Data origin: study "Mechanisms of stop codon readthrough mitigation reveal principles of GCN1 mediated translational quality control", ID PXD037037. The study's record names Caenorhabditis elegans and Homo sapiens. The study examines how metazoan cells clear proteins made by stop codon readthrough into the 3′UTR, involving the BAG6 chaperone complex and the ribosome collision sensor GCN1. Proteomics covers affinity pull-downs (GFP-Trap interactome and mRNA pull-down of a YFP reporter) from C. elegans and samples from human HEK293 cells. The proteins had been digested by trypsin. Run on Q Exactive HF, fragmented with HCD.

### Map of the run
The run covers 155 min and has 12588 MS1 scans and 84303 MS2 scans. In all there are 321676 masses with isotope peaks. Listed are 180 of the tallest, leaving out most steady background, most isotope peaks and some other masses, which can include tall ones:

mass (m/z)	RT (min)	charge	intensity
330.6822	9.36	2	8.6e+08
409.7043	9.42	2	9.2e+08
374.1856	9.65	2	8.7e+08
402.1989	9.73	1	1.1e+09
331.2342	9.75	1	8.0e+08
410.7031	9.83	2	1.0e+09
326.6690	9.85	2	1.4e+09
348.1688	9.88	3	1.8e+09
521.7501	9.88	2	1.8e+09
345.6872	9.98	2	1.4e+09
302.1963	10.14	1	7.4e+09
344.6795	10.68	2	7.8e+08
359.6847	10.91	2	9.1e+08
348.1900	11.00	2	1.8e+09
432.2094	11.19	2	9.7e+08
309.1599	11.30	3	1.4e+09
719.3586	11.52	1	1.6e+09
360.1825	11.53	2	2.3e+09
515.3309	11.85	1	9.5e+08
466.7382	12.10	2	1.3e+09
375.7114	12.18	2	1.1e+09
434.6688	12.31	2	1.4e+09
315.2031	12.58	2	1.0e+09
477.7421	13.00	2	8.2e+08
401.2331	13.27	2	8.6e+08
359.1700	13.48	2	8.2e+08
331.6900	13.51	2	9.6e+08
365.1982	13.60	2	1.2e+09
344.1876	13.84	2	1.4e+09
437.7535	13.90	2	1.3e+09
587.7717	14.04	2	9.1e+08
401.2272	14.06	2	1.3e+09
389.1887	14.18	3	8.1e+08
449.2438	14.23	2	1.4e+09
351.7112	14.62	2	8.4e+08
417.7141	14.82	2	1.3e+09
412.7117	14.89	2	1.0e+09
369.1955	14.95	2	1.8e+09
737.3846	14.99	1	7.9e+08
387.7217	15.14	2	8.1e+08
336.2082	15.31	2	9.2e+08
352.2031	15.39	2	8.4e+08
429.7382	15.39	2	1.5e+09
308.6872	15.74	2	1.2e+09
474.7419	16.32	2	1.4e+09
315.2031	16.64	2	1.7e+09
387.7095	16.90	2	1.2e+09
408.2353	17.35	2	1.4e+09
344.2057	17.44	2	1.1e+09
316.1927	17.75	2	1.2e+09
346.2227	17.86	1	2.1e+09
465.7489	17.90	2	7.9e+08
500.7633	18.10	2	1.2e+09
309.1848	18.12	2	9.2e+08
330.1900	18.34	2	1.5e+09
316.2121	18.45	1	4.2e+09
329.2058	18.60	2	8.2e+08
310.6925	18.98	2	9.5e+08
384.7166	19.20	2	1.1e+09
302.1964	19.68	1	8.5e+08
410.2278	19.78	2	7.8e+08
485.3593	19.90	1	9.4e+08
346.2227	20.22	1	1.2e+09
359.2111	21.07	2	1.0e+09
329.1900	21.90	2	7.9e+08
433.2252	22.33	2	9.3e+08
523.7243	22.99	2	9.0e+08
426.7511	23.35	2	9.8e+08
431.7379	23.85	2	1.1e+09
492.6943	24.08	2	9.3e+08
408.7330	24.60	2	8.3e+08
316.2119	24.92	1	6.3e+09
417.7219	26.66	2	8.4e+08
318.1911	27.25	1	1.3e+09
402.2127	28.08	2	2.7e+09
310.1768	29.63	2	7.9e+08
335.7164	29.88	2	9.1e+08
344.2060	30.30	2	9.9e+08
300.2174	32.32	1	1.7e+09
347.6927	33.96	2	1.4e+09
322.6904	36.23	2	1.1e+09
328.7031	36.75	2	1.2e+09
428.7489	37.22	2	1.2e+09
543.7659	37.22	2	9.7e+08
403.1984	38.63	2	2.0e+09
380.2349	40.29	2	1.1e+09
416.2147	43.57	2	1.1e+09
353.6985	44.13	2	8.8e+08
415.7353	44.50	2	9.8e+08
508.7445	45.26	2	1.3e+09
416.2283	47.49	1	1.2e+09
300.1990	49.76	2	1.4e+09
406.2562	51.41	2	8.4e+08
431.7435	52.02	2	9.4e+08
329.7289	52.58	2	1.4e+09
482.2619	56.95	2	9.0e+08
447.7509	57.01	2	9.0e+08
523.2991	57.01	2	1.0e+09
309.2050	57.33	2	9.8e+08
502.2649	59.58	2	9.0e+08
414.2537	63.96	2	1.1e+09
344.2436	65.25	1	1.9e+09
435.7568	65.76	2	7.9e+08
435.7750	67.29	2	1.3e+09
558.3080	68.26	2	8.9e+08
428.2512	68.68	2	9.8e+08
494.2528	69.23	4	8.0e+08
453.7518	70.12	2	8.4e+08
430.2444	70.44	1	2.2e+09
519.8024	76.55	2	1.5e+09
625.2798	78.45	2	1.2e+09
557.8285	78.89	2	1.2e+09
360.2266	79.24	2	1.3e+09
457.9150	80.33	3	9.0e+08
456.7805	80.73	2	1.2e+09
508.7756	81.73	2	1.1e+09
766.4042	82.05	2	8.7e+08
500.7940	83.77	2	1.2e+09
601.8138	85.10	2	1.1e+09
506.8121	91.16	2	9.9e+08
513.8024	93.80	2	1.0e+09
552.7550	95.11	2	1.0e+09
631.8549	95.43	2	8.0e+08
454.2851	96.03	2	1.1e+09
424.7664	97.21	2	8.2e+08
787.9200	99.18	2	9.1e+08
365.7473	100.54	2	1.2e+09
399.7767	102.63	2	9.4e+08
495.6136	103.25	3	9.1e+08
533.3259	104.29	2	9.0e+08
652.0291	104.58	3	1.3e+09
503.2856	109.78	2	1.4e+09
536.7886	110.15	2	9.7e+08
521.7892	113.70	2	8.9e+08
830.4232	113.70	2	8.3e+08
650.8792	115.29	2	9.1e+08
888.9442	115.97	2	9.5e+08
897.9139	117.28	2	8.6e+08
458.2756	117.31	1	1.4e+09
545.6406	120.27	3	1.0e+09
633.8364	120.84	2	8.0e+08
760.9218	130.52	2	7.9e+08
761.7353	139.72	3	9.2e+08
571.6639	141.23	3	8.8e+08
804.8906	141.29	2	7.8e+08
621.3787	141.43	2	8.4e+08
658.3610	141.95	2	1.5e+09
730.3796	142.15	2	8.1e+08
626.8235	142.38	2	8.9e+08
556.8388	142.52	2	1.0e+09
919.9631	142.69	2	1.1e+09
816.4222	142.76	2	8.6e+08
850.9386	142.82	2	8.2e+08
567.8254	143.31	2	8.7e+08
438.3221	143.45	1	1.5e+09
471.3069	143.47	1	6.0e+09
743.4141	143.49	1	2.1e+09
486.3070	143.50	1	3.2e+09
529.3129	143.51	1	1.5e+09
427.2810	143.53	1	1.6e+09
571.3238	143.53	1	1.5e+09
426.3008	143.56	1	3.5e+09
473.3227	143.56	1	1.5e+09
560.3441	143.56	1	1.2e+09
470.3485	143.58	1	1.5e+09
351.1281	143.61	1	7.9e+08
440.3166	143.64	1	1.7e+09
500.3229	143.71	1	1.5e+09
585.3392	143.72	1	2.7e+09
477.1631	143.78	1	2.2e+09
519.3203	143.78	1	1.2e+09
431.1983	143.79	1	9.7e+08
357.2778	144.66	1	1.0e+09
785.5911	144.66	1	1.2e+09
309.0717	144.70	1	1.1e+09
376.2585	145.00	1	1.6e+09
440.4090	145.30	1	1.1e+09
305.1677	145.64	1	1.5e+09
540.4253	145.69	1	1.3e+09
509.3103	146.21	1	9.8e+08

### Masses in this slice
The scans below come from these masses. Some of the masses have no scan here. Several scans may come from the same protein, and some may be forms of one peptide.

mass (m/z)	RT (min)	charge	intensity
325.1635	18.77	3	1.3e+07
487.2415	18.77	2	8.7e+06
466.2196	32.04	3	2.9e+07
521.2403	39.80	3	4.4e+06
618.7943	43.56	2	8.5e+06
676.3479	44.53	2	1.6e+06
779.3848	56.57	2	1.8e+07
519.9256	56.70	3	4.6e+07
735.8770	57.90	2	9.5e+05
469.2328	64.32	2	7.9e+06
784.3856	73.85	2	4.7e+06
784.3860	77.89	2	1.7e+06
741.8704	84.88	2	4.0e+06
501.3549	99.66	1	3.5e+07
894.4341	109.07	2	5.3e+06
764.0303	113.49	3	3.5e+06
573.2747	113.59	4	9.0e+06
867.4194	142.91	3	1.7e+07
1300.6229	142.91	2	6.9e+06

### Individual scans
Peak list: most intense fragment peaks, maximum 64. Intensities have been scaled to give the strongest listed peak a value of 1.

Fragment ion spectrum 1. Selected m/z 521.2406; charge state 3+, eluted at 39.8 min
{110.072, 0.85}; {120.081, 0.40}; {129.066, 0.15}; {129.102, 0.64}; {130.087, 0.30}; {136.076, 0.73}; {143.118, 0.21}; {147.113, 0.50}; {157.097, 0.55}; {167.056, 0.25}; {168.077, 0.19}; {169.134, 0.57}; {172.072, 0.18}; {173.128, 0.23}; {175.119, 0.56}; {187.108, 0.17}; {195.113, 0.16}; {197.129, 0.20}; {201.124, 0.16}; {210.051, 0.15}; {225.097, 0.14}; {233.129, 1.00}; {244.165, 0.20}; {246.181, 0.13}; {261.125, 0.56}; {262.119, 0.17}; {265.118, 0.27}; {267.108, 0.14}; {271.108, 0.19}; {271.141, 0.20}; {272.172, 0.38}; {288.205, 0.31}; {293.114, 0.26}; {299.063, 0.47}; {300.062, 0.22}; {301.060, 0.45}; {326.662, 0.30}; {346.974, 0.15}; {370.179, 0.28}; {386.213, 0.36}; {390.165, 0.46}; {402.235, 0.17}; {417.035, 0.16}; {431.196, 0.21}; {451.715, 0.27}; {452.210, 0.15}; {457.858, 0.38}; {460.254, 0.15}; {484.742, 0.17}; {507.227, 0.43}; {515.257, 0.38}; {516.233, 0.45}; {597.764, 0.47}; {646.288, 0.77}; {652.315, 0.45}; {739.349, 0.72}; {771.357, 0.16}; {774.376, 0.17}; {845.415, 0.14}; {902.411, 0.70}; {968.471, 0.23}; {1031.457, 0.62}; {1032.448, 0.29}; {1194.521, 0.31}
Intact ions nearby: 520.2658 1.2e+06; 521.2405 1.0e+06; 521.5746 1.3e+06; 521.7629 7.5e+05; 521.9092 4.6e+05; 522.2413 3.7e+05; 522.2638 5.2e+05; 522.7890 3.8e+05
Matched peaks:
  175.119 y1
  272.172 y2
  386.213 y3
  515.257 y4
  652.315 y5
  326.662 y5^2
  739.349 y6
  370.179 y6^2
  902.411 y7
  451.715 y7^2
  1031.457 y8
  516.233 y8^2
  1194.521 y9
  597.764 y9^2
  646.288 y10^2
  431.196 y10^3
  157.097 b2
  271.141 b3
  507.227 y8-H2O^2
  129.102 a2
  172.072 int. GN
  225.097 int. SH
  233.129 int. PY-CO
  261.125 int. PY
  265.118 int. YE-CO
  267.108 int. HE
  293.114 int. YE
  390.165 int. PYE
  110.072 Imm-H
  136.076 Imm-Y
Match: VGNPYEYSHENPR, 99%

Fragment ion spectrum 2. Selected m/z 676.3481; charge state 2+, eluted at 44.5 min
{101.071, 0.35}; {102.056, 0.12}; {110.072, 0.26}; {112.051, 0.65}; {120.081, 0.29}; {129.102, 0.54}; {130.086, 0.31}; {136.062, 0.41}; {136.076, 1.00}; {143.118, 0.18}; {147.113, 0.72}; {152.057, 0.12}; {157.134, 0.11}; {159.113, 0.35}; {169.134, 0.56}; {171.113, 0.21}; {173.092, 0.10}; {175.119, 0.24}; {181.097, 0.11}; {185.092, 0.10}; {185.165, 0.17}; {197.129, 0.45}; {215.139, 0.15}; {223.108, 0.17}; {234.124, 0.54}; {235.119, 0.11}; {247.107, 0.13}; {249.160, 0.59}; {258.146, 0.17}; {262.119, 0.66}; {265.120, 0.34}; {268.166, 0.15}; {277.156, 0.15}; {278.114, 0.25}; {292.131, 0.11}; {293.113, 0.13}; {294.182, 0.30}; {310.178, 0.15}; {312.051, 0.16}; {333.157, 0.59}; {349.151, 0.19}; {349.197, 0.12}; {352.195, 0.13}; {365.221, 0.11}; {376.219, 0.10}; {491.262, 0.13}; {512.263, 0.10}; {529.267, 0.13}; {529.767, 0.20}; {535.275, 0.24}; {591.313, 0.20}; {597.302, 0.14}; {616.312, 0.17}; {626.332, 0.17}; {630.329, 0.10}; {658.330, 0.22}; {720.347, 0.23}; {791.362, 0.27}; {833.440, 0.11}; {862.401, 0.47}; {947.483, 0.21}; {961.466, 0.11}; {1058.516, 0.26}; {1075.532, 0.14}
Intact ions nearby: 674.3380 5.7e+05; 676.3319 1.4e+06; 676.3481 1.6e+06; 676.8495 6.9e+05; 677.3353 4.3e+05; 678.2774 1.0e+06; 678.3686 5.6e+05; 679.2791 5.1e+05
Matched peaks:
  147.113 y1
  376.219 y3
  591.313 y5
  720.347 y6
  833.440 y7
  947.483 y8
  1075.532 y9
  277.156 b2
  129.102 y1-H2O
  130.086 y1-NH3
  258.146 y2-NH3
  1058.516 y9-NH3
  529.267 y9-H2O^2
  529.767 y9-NH3^2
  249.160 a2
  101.071 Imm-Q
  102.056 Imm-E
  136.076 Imm-Y
Match: LYQNLETNTQK, 99%

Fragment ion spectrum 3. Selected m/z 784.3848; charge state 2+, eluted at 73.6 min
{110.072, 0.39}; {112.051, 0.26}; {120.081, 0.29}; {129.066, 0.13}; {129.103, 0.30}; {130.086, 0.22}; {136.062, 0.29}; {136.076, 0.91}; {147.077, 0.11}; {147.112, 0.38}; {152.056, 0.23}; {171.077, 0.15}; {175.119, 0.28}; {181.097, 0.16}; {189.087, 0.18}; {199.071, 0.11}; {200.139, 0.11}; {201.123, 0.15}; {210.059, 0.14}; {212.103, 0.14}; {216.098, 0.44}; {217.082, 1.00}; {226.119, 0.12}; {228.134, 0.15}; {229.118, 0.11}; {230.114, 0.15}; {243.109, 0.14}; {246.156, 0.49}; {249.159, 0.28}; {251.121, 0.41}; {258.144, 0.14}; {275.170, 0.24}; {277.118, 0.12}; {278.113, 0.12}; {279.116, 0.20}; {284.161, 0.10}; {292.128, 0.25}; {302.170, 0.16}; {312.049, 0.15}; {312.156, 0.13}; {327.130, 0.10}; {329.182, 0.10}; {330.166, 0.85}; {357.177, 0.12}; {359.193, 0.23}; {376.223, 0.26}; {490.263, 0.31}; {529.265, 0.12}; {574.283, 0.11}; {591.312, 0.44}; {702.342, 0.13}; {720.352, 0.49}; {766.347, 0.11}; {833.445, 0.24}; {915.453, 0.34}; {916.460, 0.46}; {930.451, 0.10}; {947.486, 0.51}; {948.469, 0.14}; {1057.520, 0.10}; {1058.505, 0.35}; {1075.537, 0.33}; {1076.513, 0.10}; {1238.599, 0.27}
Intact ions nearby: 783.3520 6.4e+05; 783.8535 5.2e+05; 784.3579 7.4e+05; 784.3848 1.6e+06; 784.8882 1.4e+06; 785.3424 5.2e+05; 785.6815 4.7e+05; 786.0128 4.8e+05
Against scan 2, the neutral mass is about 216.07 Da heavier. Recurring here: scan 2's y1, y3, y5, y6, y7, y8 and y9.
Matched peaks:
  147.112 y1
  275.170 y2
  376.223 y3
  490.263 y4
  591.312 y5
  720.352 y6
  833.445 y7
  947.486 y8
  1075.537 y9
  1238.599 y10
  217.082 b2
  330.166 b3
  129.103 y1-H2O
  130.086 y1-NH3
  258.144 y2-NH3
  359.193 y3-NH3
  574.283 y5-NH3
  702.342 y6-H2O
  930.451 y8-NH3
  1057.520 y9-H2O
  1058.505 y9-NH3
  529.265 y9-H2O^2
  199.071 b2-H2O
  312.156 b3-H2O
  189.087 a2
  302.170 a3
  200.139 int. NL-CO
  201.123 int. N(deam)L-CO
  212.103 int. TQ-H2O
  216.098 int. TN
  228.134 int. NL
  229.118 int. N(deam)L
  230.114 int. TQ
  243.109 int. QN
  292.128 int. YQ
  357.177 int. NLE
  136.076 Imm-Y
Match: TN(deam)LYQNLETNTQK, 98%

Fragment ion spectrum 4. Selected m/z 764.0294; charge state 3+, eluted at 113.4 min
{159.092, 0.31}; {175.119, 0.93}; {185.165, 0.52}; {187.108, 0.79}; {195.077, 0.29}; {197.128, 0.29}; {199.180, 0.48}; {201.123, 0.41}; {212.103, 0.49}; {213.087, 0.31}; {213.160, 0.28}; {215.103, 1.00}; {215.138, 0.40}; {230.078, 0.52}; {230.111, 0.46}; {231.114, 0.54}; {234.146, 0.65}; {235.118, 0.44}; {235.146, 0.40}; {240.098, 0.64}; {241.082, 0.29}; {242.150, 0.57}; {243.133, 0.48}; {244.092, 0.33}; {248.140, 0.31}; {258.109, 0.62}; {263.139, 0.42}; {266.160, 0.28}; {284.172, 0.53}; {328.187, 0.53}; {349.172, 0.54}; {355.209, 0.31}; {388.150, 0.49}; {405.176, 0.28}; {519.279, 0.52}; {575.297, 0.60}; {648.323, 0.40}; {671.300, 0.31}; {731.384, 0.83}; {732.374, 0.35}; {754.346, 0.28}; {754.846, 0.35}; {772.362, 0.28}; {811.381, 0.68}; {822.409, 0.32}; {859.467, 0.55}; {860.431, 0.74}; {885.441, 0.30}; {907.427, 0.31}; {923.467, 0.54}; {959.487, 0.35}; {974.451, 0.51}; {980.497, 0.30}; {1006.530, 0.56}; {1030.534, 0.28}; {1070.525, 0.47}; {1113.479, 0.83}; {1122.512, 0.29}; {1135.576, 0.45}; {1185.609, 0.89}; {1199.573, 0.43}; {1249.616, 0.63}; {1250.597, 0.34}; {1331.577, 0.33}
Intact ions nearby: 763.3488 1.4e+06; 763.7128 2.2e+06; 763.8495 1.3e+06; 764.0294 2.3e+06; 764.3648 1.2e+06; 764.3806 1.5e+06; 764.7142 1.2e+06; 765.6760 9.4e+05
Matched peaks:
  284.172 y2
  355.209 y3
  575.297 y5
  731.384 y7
  860.431 y8
  959.487 y9
  1030.534 y10
  230.078 b2
  1113.479 b10
  1331.577 b12
  266.160 y2-H2O
Match: NDNVPHMYAAFAVEGVGYAHK, 90%

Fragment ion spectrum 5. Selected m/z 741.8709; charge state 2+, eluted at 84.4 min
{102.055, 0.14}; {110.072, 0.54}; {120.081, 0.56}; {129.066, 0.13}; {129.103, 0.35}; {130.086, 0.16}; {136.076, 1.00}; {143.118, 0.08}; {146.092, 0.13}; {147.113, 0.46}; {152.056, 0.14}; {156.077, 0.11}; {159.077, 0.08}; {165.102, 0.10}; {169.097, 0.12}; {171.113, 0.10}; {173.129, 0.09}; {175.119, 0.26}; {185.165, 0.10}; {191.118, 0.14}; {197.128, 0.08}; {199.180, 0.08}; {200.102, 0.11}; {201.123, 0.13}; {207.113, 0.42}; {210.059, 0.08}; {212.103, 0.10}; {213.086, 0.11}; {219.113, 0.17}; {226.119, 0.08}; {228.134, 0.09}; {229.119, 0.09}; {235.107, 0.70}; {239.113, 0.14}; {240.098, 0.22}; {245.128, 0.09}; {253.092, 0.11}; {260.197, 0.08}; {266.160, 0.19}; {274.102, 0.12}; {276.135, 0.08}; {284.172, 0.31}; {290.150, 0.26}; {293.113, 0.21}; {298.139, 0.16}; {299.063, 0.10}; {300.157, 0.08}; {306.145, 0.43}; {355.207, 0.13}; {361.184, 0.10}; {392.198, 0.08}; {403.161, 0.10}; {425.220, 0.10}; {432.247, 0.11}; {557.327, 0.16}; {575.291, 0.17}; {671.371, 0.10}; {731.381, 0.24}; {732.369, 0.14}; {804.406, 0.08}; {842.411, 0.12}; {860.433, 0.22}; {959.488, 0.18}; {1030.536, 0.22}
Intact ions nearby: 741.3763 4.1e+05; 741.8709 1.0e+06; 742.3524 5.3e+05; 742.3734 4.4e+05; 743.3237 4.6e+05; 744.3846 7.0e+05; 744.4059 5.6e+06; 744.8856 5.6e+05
Against scan 4, this peptide measures about 807.34 Da lighter. Recurring here: that scan's y2, y3, y5, y7, y8, y9 and y10. Shifted by that mass: that scan's b10 to 306.145 (b3 here).
Matched peaks:
  147.113 y1
  284.172 y2
  355.207 y3
  575.291 y5
  731.381 y7
  860.433 y8
  959.488 y9
  1030.536 y10
  235.107 b2
  306.145 b3
  129.103 y1-H2O
  130.086 y1-NH3
  266.160 y2-H2O
  842.411 y8-H2O
  207.113 a2
  143.118 int. AV-CO
  171.113 int. AV
  191.118 int. AF-CO
  201.123 int. VE-CO
  219.113 int. AF
  229.119 int. VE
  290.150 int. AAF
  300.157 int. AVE
  361.184 int. AAFA
  102.055 Imm-E
  110.072 Imm-H
  120.081 Imm-F
  136.076 Imm-Y
Match: YAAFAVEGVGYAHK, 99%

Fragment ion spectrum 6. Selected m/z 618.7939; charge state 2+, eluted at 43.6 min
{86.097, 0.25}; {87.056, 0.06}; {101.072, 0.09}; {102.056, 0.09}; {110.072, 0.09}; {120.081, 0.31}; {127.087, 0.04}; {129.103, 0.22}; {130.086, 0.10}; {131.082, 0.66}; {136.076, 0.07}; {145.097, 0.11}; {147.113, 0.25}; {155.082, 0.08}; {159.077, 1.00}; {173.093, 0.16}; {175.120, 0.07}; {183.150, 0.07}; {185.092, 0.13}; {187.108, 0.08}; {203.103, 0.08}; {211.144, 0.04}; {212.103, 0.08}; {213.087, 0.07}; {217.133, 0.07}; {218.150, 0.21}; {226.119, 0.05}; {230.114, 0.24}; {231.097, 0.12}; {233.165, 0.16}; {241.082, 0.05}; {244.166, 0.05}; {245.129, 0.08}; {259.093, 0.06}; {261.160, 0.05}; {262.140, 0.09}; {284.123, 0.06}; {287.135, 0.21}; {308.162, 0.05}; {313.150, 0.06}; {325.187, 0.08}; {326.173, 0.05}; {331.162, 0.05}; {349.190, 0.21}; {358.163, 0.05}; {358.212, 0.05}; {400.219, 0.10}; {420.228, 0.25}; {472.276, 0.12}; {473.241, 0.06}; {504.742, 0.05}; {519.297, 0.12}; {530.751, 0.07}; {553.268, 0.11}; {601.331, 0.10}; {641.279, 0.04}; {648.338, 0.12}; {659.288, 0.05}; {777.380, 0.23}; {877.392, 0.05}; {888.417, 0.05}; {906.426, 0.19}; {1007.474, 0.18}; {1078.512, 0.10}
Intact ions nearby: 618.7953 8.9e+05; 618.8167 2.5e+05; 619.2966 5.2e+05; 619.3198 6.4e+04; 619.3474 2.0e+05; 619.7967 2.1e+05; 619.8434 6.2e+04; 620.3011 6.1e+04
Matched peaks:
  147.113 y1
  218.150 y2
  349.190 y3
  420.228 y4
  519.297 y5
  648.338 y6
  777.380 y7
  906.426 y8
  1007.474 y9
  1078.512 y10
  159.077 b2
  230.114 b3
  331.162 b4
  129.103 y1-H2O
  130.086 y1-NH3
  888.417 y8-H2O
  530.751 y10-H2O^2
  212.103 b3-H2O
  313.150 b4-H2O
  131.082 a2
  145.097 int. AT-CO
  155.082 int. AT-H2O
  173.093 int. AT
  203.103 int. TE-CO
  213.087 int. TE-H2O
  231.097 int. TE
  241.082 int. EE-H2O
  259.093 int. EE
  358.163 int. EEV
  102.056 Imm-E
Match: SAATEEEVAMAK, 99%

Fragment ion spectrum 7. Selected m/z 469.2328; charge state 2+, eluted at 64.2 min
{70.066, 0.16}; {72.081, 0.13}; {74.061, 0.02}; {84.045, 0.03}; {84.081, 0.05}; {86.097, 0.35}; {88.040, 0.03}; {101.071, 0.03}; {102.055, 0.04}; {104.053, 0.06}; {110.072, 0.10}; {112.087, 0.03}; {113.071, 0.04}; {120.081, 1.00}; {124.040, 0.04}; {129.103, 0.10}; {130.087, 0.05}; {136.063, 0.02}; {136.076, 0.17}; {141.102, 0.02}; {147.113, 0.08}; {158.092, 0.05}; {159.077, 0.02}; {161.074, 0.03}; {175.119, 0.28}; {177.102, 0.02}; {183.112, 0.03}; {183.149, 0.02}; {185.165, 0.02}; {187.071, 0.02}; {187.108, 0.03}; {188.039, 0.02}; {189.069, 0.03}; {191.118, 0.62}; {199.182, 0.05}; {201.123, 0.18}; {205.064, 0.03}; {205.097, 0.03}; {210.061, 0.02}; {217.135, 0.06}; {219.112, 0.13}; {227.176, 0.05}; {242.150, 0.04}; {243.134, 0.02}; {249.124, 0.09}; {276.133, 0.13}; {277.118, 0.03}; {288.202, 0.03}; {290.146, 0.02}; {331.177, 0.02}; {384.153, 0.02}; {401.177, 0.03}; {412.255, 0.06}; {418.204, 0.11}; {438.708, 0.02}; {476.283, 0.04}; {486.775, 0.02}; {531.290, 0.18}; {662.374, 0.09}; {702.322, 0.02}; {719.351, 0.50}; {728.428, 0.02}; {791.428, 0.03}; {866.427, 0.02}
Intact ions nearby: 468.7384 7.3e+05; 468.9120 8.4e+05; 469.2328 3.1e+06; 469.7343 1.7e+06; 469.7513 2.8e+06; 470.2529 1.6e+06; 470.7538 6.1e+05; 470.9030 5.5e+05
Matched peaks:
  175.119 y1
  290.146 y2
  418.204 y3
  531.290 y4
  719.351 y6
  866.427 y7
  219.112 b2
  276.133 b3
  158.092 y1-NH3
  401.177 y3-NH3
  702.322 y6-NH3
  191.118 a2
  161.074 int. GM-CO
  177.102 int. FG-CO
  189.069 int. GM
  205.097 int. FG
  242.150 int. IQ
  84.045 Imm-Q-NH3
  86.097 Imm-L/I
  88.040 Imm-D
  101.071 Imm-Q
  104.053 Imm-M
  112.087 Imm-R-NH3
  120.081 Imm-F
Match: AFGMIQDR, 99%

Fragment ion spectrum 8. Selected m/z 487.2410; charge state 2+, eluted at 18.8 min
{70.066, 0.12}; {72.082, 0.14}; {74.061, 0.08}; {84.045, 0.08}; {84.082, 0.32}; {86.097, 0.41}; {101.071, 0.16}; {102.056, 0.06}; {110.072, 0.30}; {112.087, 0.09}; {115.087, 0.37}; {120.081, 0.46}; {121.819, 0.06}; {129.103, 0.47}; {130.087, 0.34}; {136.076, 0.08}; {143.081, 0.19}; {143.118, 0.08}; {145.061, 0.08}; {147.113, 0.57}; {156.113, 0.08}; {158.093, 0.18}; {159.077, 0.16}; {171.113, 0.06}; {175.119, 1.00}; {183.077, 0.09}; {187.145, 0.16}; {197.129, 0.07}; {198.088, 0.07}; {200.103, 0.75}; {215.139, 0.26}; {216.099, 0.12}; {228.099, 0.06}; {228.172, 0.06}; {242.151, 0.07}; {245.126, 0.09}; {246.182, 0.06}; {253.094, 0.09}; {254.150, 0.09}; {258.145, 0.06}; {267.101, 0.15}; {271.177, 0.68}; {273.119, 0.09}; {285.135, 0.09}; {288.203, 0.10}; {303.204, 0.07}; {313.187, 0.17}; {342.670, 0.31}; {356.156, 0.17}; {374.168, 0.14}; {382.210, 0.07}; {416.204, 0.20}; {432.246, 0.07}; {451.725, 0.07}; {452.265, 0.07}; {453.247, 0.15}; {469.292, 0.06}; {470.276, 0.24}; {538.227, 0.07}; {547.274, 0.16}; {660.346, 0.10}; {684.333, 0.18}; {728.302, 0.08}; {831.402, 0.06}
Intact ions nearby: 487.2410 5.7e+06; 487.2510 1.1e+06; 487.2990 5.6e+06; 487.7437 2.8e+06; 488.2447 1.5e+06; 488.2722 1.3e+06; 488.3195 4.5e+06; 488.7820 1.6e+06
Matched peaks:
  147.113 y1
  246.182 y2
  303.204 y3
  432.246 y4
  547.274 y5
  684.333 y6
  342.670 y6^2
  831.402 y7
  416.204 y7^2
  451.725 y8^2
  143.081 b2
  728.302 b7
  129.103 y1-H2O
  130.087 y1-NH3
  228.172 y2-H2O
  115.087 a2
  72.082 Imm-V
  84.045 Imm-E-H2O
  84.082 Imm-K-NH3
  102.056 Imm-E
  110.072 Imm-H
  120.081 Imm-F
Match: AAFHDEGVK, 99%

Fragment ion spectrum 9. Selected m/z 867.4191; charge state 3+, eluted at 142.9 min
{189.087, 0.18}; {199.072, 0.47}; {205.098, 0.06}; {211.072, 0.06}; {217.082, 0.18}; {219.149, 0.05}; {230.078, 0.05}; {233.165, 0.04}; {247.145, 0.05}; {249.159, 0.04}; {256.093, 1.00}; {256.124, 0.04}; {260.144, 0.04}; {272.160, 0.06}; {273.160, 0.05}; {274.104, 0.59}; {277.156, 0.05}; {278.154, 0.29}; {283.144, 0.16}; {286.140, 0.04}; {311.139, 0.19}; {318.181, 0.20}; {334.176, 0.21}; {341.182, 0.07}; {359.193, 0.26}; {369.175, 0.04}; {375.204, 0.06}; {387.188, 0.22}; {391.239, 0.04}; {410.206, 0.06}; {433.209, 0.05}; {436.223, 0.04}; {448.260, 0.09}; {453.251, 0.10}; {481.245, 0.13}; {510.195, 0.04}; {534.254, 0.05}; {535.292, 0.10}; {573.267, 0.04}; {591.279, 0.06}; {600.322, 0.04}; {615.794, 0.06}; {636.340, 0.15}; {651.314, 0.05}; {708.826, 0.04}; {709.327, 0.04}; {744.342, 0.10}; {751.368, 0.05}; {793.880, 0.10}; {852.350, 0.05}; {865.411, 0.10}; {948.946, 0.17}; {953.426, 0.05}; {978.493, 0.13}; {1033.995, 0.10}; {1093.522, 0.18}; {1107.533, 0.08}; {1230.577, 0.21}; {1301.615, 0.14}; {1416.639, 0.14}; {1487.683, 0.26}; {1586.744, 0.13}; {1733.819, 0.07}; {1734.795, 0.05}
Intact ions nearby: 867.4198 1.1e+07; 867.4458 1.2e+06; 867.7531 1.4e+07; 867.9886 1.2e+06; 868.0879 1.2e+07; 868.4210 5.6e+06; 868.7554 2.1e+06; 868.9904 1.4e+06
Matched peaks:
  278.154 y2
  391.239 y3
  448.260 y4
  535.292 y5
  636.340 y6
  751.368 y7
  865.411 y8
  433.209 y8^2
  978.493 y9
  1093.522 y10
  1230.577 y11
  615.794 y11^2
  1301.615 y12
  651.314 y12^2
  1416.639 y13
  708.826 y13^2
  1487.683 y14
  744.342 y14^2
  1586.744 y15
  793.880 y15^2
  1733.819 y16
  948.946 y17^2
  1033.995 y19^2
  1107.533 y20^2
  217.082 b2
  274.104 b3
  387.188 b4
  534.254 b5
  591.279 b6
  260.144 y2-H2O
  199.072 b2-H2O
  256.093 b3-H2O
  369.175 b4-H2O
  573.267 b6-H2O
  189.087 a2
  359.193 a4
  205.098 int. FG
  219.149 int. FV-CO
  230.078 int. ND
  247.145 int. FV
  249.159 int. IY-CO
  272.160 int. TGL
  277.156 int. IY
  283.144 int. YF-CO
  286.140 int. VAD
  311.139 int. YF
  318.181 int. GLF
  334.176 int. GIY
  375.204 int. GLFG
  410.206 int. YFV
  481.245 int. FGIY
  709.327 y13^2 13C
Match: DTGLFGIYFVADAHDLNDTSGIMK, 99%

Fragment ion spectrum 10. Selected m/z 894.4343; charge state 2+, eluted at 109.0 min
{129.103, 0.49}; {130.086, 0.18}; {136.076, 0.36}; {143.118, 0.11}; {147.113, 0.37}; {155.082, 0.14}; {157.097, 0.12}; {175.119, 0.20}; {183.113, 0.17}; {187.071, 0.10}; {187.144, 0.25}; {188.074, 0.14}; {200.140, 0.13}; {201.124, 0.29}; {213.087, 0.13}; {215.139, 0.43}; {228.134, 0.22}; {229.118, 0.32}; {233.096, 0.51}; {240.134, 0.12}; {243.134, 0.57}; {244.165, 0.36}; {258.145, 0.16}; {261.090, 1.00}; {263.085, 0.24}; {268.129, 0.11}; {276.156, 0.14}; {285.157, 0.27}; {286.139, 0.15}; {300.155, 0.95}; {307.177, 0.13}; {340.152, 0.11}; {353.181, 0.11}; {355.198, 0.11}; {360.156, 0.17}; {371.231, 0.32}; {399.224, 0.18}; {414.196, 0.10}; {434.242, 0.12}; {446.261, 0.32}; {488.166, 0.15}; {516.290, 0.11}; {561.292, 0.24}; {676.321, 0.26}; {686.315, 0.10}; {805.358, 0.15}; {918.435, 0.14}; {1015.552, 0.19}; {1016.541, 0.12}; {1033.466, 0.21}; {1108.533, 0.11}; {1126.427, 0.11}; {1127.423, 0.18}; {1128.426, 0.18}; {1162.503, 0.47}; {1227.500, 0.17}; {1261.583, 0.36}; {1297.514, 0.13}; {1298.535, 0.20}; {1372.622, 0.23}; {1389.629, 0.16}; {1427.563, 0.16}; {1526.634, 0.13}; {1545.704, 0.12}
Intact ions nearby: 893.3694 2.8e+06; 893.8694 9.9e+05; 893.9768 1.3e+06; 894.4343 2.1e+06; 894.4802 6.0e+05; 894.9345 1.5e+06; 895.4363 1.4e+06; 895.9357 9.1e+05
Matched peaks:
  147.113 y1
  276.156 y2
  446.261 y4
  561.292 y5
  676.321 y6
  805.358 y7
  918.435 y8
  1033.466 y9
  1162.503 y10
  1261.583 y11
  1389.629 y12
  243.134 b2
  300.155 b3
  399.224 b4
  129.103 y1-H2O
  130.086 y1-NH3
  258.145 y2-H2O
  371.231 y3-H2O
  1372.622 y12-NH3
  686.315 y12-H2O^2
  215.139 a2
  157.097 int. GV
  187.071 int. EG
  200.140 int. VQ-CO
  201.124 int. VE-CO
  228.134 int. VQ
  229.118 int. VE
  268.129 int. EGV-H2O
  285.157 int. GVQ
  286.139 int. EGV
  414.196 int. EGVQ
Match: LEGVQVEDLEDDGIEK, 99%

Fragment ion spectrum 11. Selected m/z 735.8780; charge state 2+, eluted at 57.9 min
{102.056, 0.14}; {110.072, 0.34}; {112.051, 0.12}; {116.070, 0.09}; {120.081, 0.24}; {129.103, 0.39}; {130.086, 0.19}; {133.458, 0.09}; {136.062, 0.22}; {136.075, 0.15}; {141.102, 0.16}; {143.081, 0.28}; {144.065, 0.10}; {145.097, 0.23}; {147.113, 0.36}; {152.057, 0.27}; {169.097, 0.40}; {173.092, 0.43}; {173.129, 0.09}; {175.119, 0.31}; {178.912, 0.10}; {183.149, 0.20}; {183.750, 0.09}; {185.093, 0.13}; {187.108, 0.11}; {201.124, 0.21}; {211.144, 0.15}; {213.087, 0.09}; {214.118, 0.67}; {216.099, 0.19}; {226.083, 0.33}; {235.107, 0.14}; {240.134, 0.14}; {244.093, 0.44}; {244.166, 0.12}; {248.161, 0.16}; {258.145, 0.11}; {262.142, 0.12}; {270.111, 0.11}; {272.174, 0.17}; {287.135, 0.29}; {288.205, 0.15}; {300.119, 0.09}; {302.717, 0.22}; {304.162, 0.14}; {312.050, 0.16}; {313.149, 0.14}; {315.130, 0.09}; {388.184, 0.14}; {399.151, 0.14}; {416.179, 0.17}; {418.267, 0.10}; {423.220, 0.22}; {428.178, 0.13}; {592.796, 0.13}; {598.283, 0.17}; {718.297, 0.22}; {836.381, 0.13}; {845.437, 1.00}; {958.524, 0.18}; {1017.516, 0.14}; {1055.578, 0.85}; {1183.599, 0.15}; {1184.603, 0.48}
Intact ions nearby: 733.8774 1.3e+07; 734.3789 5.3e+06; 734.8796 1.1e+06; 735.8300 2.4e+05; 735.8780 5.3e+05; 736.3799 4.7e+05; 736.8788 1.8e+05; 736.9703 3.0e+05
Matched peaks:
  147.113 y1
  248.161 y2
  418.267 y4
  845.437 y8
  423.220 y8^2
  958.524 y9
  1055.578 y10
  173.092 b2
  287.135 b3
  416.179 b4
  129.103 y1-H2O
  130.086 y1-NH3
  270.111 b3-NH3
  399.151 b4-NH3
  145.097 a2
  388.184 a4
  313.149 int. PTN
  315.130 int. ANE
  428.178 int. PTND
  598.283 int. PTNDAV
  102.056 Imm-E
Match: TANEPLPTNDAVTK, 99%

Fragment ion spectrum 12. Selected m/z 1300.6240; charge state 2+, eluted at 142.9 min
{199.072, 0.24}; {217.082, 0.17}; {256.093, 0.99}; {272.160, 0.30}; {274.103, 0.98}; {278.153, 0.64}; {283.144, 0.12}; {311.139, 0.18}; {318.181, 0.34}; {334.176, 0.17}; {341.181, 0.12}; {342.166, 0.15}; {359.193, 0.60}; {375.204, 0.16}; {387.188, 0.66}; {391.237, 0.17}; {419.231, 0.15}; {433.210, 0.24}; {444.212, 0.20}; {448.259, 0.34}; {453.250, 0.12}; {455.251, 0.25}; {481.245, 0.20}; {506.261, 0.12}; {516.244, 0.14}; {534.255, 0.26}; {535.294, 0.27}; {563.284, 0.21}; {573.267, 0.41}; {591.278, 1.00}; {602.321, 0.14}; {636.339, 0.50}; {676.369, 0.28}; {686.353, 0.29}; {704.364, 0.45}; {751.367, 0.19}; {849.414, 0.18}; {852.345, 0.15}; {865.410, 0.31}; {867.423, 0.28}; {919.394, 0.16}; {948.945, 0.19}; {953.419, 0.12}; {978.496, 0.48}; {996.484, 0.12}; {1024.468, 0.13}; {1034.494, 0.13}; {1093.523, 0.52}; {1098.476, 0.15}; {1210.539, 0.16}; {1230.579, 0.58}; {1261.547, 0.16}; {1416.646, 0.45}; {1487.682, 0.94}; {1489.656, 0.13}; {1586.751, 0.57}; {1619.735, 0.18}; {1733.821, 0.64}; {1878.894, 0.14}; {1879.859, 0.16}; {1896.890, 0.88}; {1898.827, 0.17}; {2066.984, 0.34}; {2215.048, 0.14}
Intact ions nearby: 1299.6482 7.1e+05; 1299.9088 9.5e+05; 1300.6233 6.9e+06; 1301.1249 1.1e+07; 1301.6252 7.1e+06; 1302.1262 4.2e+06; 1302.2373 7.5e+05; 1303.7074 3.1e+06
Same neutral mass as scan 9, at another charge and at about the same time. Shared peaks include scan 9's y9, y10, y11, y13, y14, y15, y16 and y17^2.
Matched peaks:
  278.153 y2
  391.237 y3
  448.259 y4
  535.294 y5
  636.339 y6
  751.367 y7
  865.410 y8
  978.496 y9
  1093.523 y10
  1230.579 y11
  1416.646 y13
  1487.682 y14
  1586.751 y15
  1733.821 y16
  1896.890 y17
  948.945 y17^2
  2066.984 y19
  217.082 b2
  274.103 b3
  387.188 b4
  534.255 b5
  591.278 b6
  704.364 b7
  867.423 b8
  1879.859 y17-NH3
  199.072 b2-H2O
  256.093 b3-H2O
  516.244 b5-H2O
  573.267 b6-H2O
  686.353 b7-H2O
  849.414 b8-H2O
  996.484 b9-H2O
  1024.468 b19-H2O^2
  359.193 a4
  506.261 a5
  563.284 a6
  676.369 a7
  272.160 int. TGL
  283.144 int. YF-CO
  311.139 int. YF
  318.181 int. GLF
  334.176 int. GIY
  375.204 int. GLFG
  419.231 int. TGLF
  433.210 int. FVAD
  444.212 int. LNDT
  481.245 int. FGIY
Match: DTGLFGIYFVADAHDLNDTSGIMK, 99%

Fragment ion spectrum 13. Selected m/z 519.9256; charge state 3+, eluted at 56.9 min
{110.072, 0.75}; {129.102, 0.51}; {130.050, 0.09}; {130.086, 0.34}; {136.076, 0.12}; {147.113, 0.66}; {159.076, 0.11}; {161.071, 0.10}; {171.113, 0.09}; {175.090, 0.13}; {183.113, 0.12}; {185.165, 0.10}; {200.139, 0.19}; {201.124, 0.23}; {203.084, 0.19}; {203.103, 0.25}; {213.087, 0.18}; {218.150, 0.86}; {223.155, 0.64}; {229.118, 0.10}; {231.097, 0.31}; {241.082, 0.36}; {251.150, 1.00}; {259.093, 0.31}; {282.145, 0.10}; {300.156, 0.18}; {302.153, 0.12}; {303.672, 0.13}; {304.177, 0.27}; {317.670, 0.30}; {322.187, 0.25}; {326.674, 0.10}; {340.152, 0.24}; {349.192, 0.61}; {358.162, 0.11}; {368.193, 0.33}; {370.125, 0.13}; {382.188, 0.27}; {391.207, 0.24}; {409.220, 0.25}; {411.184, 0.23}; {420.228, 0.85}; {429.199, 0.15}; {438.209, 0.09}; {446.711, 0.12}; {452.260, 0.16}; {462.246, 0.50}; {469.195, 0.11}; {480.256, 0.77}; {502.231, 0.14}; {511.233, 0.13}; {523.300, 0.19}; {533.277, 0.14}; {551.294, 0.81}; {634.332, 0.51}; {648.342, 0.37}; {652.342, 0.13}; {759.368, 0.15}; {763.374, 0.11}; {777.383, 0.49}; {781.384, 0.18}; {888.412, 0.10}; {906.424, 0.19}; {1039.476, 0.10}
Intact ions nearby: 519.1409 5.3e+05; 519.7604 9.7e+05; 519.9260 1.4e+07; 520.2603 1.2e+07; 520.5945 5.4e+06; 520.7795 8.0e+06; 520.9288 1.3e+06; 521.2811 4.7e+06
Compared with scan 6, this peptide measures about 321.18 Da heavier. Shared peaks include scan 6's y1, y2, y3, y4, y6, y7 and y8. Shifted by that mass: that scan's b2 to 480.256 (b5 here), b3 to 551.294 (b6 here), b4 to 652.342 (b7 here).
Matched peaks:
  147.113 y1
  218.150 y2
  349.192 y3
  420.228 y4
  648.342 y6
  777.383 y7
  906.424 y8
  251.150 b2
  322.187 b3
  409.220 b4
  480.256 b5
  551.294 b6
  652.342 b7
  326.674 b7^2
  781.384 b8
  1039.476 b10
  129.102 y1-H2O
  130.086 y1-NH3
  200.139 y2-H2O
  201.124 y2-NH3
  759.368 y7-H2O
  888.412 y8-H2O
  304.177 b3-H2O
  391.207 b4-H2O
  462.246 b5-H2O
  634.332 b7-H2O
  317.670 b7-H2O^2
  763.374 b8-H2O
  382.188 b8-H2O^2
  446.711 b9-H2O^2
  511.233 b10-H2O^2
  223.155 a2
  452.260 a5
  523.300 a6
  159.076 int. AS
  171.113 int. VA
  175.090 int. AM-CO
  203.084 int. AM
  203.103 int. TE-CO
  213.087 int. TE-H2O
  229.118 int. EV
  231.097 int. TE
  241.082 int. EE-H2O
  259.093 int. EE
  282.145 int. EVA-H2O
  300.156 int. EVA
  302.153 int. VAM
  340.152 int. EEV-H2O
  358.162 int. EEV
  429.199 int. EEVA
  110.072 Imm-H
Match: HLASAATEEEVAMAK, 99%

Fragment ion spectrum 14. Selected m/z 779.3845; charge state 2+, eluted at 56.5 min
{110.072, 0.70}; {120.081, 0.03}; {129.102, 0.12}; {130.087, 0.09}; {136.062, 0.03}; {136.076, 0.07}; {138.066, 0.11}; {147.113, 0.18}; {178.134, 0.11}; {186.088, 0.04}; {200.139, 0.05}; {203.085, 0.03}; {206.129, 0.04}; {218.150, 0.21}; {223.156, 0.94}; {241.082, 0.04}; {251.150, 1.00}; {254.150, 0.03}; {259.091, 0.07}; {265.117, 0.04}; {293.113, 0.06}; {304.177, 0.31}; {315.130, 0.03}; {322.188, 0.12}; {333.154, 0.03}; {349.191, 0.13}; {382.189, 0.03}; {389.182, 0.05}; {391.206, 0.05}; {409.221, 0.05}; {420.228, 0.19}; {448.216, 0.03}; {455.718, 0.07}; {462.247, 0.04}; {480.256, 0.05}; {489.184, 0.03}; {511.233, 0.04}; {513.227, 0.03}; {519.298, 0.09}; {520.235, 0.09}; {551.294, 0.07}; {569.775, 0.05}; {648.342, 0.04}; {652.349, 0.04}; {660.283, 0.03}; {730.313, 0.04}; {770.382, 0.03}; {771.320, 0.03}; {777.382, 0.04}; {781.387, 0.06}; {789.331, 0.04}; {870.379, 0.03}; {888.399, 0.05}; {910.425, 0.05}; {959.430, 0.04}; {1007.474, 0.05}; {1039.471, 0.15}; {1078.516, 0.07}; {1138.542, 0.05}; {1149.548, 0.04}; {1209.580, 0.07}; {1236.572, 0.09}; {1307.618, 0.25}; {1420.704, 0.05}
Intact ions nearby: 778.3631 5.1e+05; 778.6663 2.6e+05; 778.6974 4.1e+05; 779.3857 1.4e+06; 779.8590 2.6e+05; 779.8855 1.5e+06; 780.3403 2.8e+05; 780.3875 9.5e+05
Same neutral mass as scan 13, at another charge and at about the same time. Recurring here: scan 13's b8, b10, y1, y2, y3, y4, y6 and y7.
Matched peaks:
  147.113 y1
  218.150 y2
  349.191 y3
  420.228 y4
  519.298 y5
  648.342 y6
  777.382 y7
  1007.474 y9
  1078.516 y10
  1149.548 y11
  1236.572 y12
  1307.618 y13
  1420.704 y14
  251.150 b2
  322.188 b3
  409.221 b4
  480.256 b5
  551.294 b6
  652.349 b7
  781.387 b8
  910.425 b9
  455.718 b9^2
  1039.471 b10
  520.235 b10^2
  1138.542 b11
  569.775 b11^2
  1209.580 b12
  129.102 y1-H2O
  130.087 y1-NH3
  200.139 y2-H2O
  304.177 b3-H2O
  391.206 b4-H2O
  462.247 b5-H2O
  382.189 b8-H2O^2
  511.233 b10-H2O^2
  223.156 a2
  770.382 parent-H2O^2
  203.085 int. AM
  241.082 int. EE-H2O
  259.091 int. EE
  489.184 int. TEEE
  110.072 Imm-H
Match: HLASAATEEEVAMAK, 99%

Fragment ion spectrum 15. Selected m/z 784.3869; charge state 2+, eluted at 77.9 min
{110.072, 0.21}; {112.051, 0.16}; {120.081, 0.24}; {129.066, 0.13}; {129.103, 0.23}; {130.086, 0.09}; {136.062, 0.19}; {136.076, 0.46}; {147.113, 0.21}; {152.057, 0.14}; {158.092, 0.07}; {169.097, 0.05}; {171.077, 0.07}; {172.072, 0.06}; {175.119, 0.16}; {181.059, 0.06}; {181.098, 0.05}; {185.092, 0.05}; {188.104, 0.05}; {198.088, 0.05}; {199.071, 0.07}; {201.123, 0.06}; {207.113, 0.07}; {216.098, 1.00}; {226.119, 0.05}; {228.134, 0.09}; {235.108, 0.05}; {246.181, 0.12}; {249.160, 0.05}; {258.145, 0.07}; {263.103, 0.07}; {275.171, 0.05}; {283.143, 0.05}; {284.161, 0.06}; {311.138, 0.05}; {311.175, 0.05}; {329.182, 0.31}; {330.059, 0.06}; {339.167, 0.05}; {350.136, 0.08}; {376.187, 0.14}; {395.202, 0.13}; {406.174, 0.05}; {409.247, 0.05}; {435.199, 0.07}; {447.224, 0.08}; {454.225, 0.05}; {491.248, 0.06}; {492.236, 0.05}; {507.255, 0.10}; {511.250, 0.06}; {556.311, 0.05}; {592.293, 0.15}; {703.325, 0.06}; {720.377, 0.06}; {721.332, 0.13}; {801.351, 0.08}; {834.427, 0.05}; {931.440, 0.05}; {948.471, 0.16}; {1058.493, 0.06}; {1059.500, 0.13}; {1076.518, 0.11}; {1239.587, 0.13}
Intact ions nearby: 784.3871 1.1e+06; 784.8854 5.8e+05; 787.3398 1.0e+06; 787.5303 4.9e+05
Matched peaks:
  147.113 y1
  275.171 y2
  491.248 y4
  592.293 y5
  721.332 y6
  834.427 y7
  948.471 y8
  1076.518 y9
  1239.587 y10
  216.098 b2
  329.182 b3
  492.236 b4
  129.103 y1-H2O
  130.086 y1-NH3
  258.145 y2-NH3
  703.325 y6-H2O
  931.440 y8-NH3
  1058.493 y9-H2O
  198.088 b2-H2O
  199.071 b2-NH3
  311.175 b3-H2O
  1059.500 b9-H2O
  188.104 a2
  228.134 int. NL
  406.174 int. YQN
  136.076 Imm-Y
Match: TNLYQNLETN(deam)TQK, 85%; or other, 15%

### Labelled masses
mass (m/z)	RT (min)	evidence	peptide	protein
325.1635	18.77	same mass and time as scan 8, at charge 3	AAFHDEGVK	Y92H12BL.1
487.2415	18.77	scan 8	AAFHDEGVK	Y92H12BL.1
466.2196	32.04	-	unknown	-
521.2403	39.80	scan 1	VGNPYEYSHENPR	B0495.7
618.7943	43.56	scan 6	SAATEEEVAMAK	ucr-1
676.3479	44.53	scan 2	LYQNLETNTQK	ucr-1
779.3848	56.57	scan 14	HLASAATEEEVAMAK	ucr-1
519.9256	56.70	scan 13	HLASAATEEEVAMAK	ucr-1
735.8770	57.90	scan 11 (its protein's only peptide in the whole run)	TANEPLPTNDAVTK	Decapping nuclease (O62317) (rests on one peptide)
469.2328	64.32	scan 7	AFGMIQDR	B0495.7
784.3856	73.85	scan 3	TN(deam)LYQNLETNTQK	ucr-1
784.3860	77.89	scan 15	TNLYQNLETN(deam)TQK	ucr-1
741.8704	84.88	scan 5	YAAFAVEGVGYAHK	ucr-1
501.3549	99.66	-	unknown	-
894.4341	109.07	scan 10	LEGVQVEDLEDDGIEK	ZK632.12
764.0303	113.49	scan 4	NDNVPHMYAAFAVEGVGYAHK	ucr-1
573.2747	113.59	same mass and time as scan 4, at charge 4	NDNVPHMYAAFAVEGVGYAHK	ucr-1
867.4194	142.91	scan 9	DTGLFGIYFVADAHDLNDTSGIMK	ucr-1
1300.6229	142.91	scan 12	DTGLFGIYFVADAHDLNDTSGIMK	ucr-1

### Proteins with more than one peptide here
- Scans 1 and 7: 2 peptides of Putative endoplasmic reticulum metallopeptidase 1-A (B0495.7, Q09216). These scans cover residues 102-109 and 637-649 of its 895 residues.
- Scans 2, 3, 4, 5, 6, 9, 12, 13, 14 and 15: 7 peptides of Cytochrome b-c1 complex subunit 1, mitochondrial (ucr-1, P98080). These scans cover residues 267-287, 338-361, 369-383 and 388-400 of its 471 residues.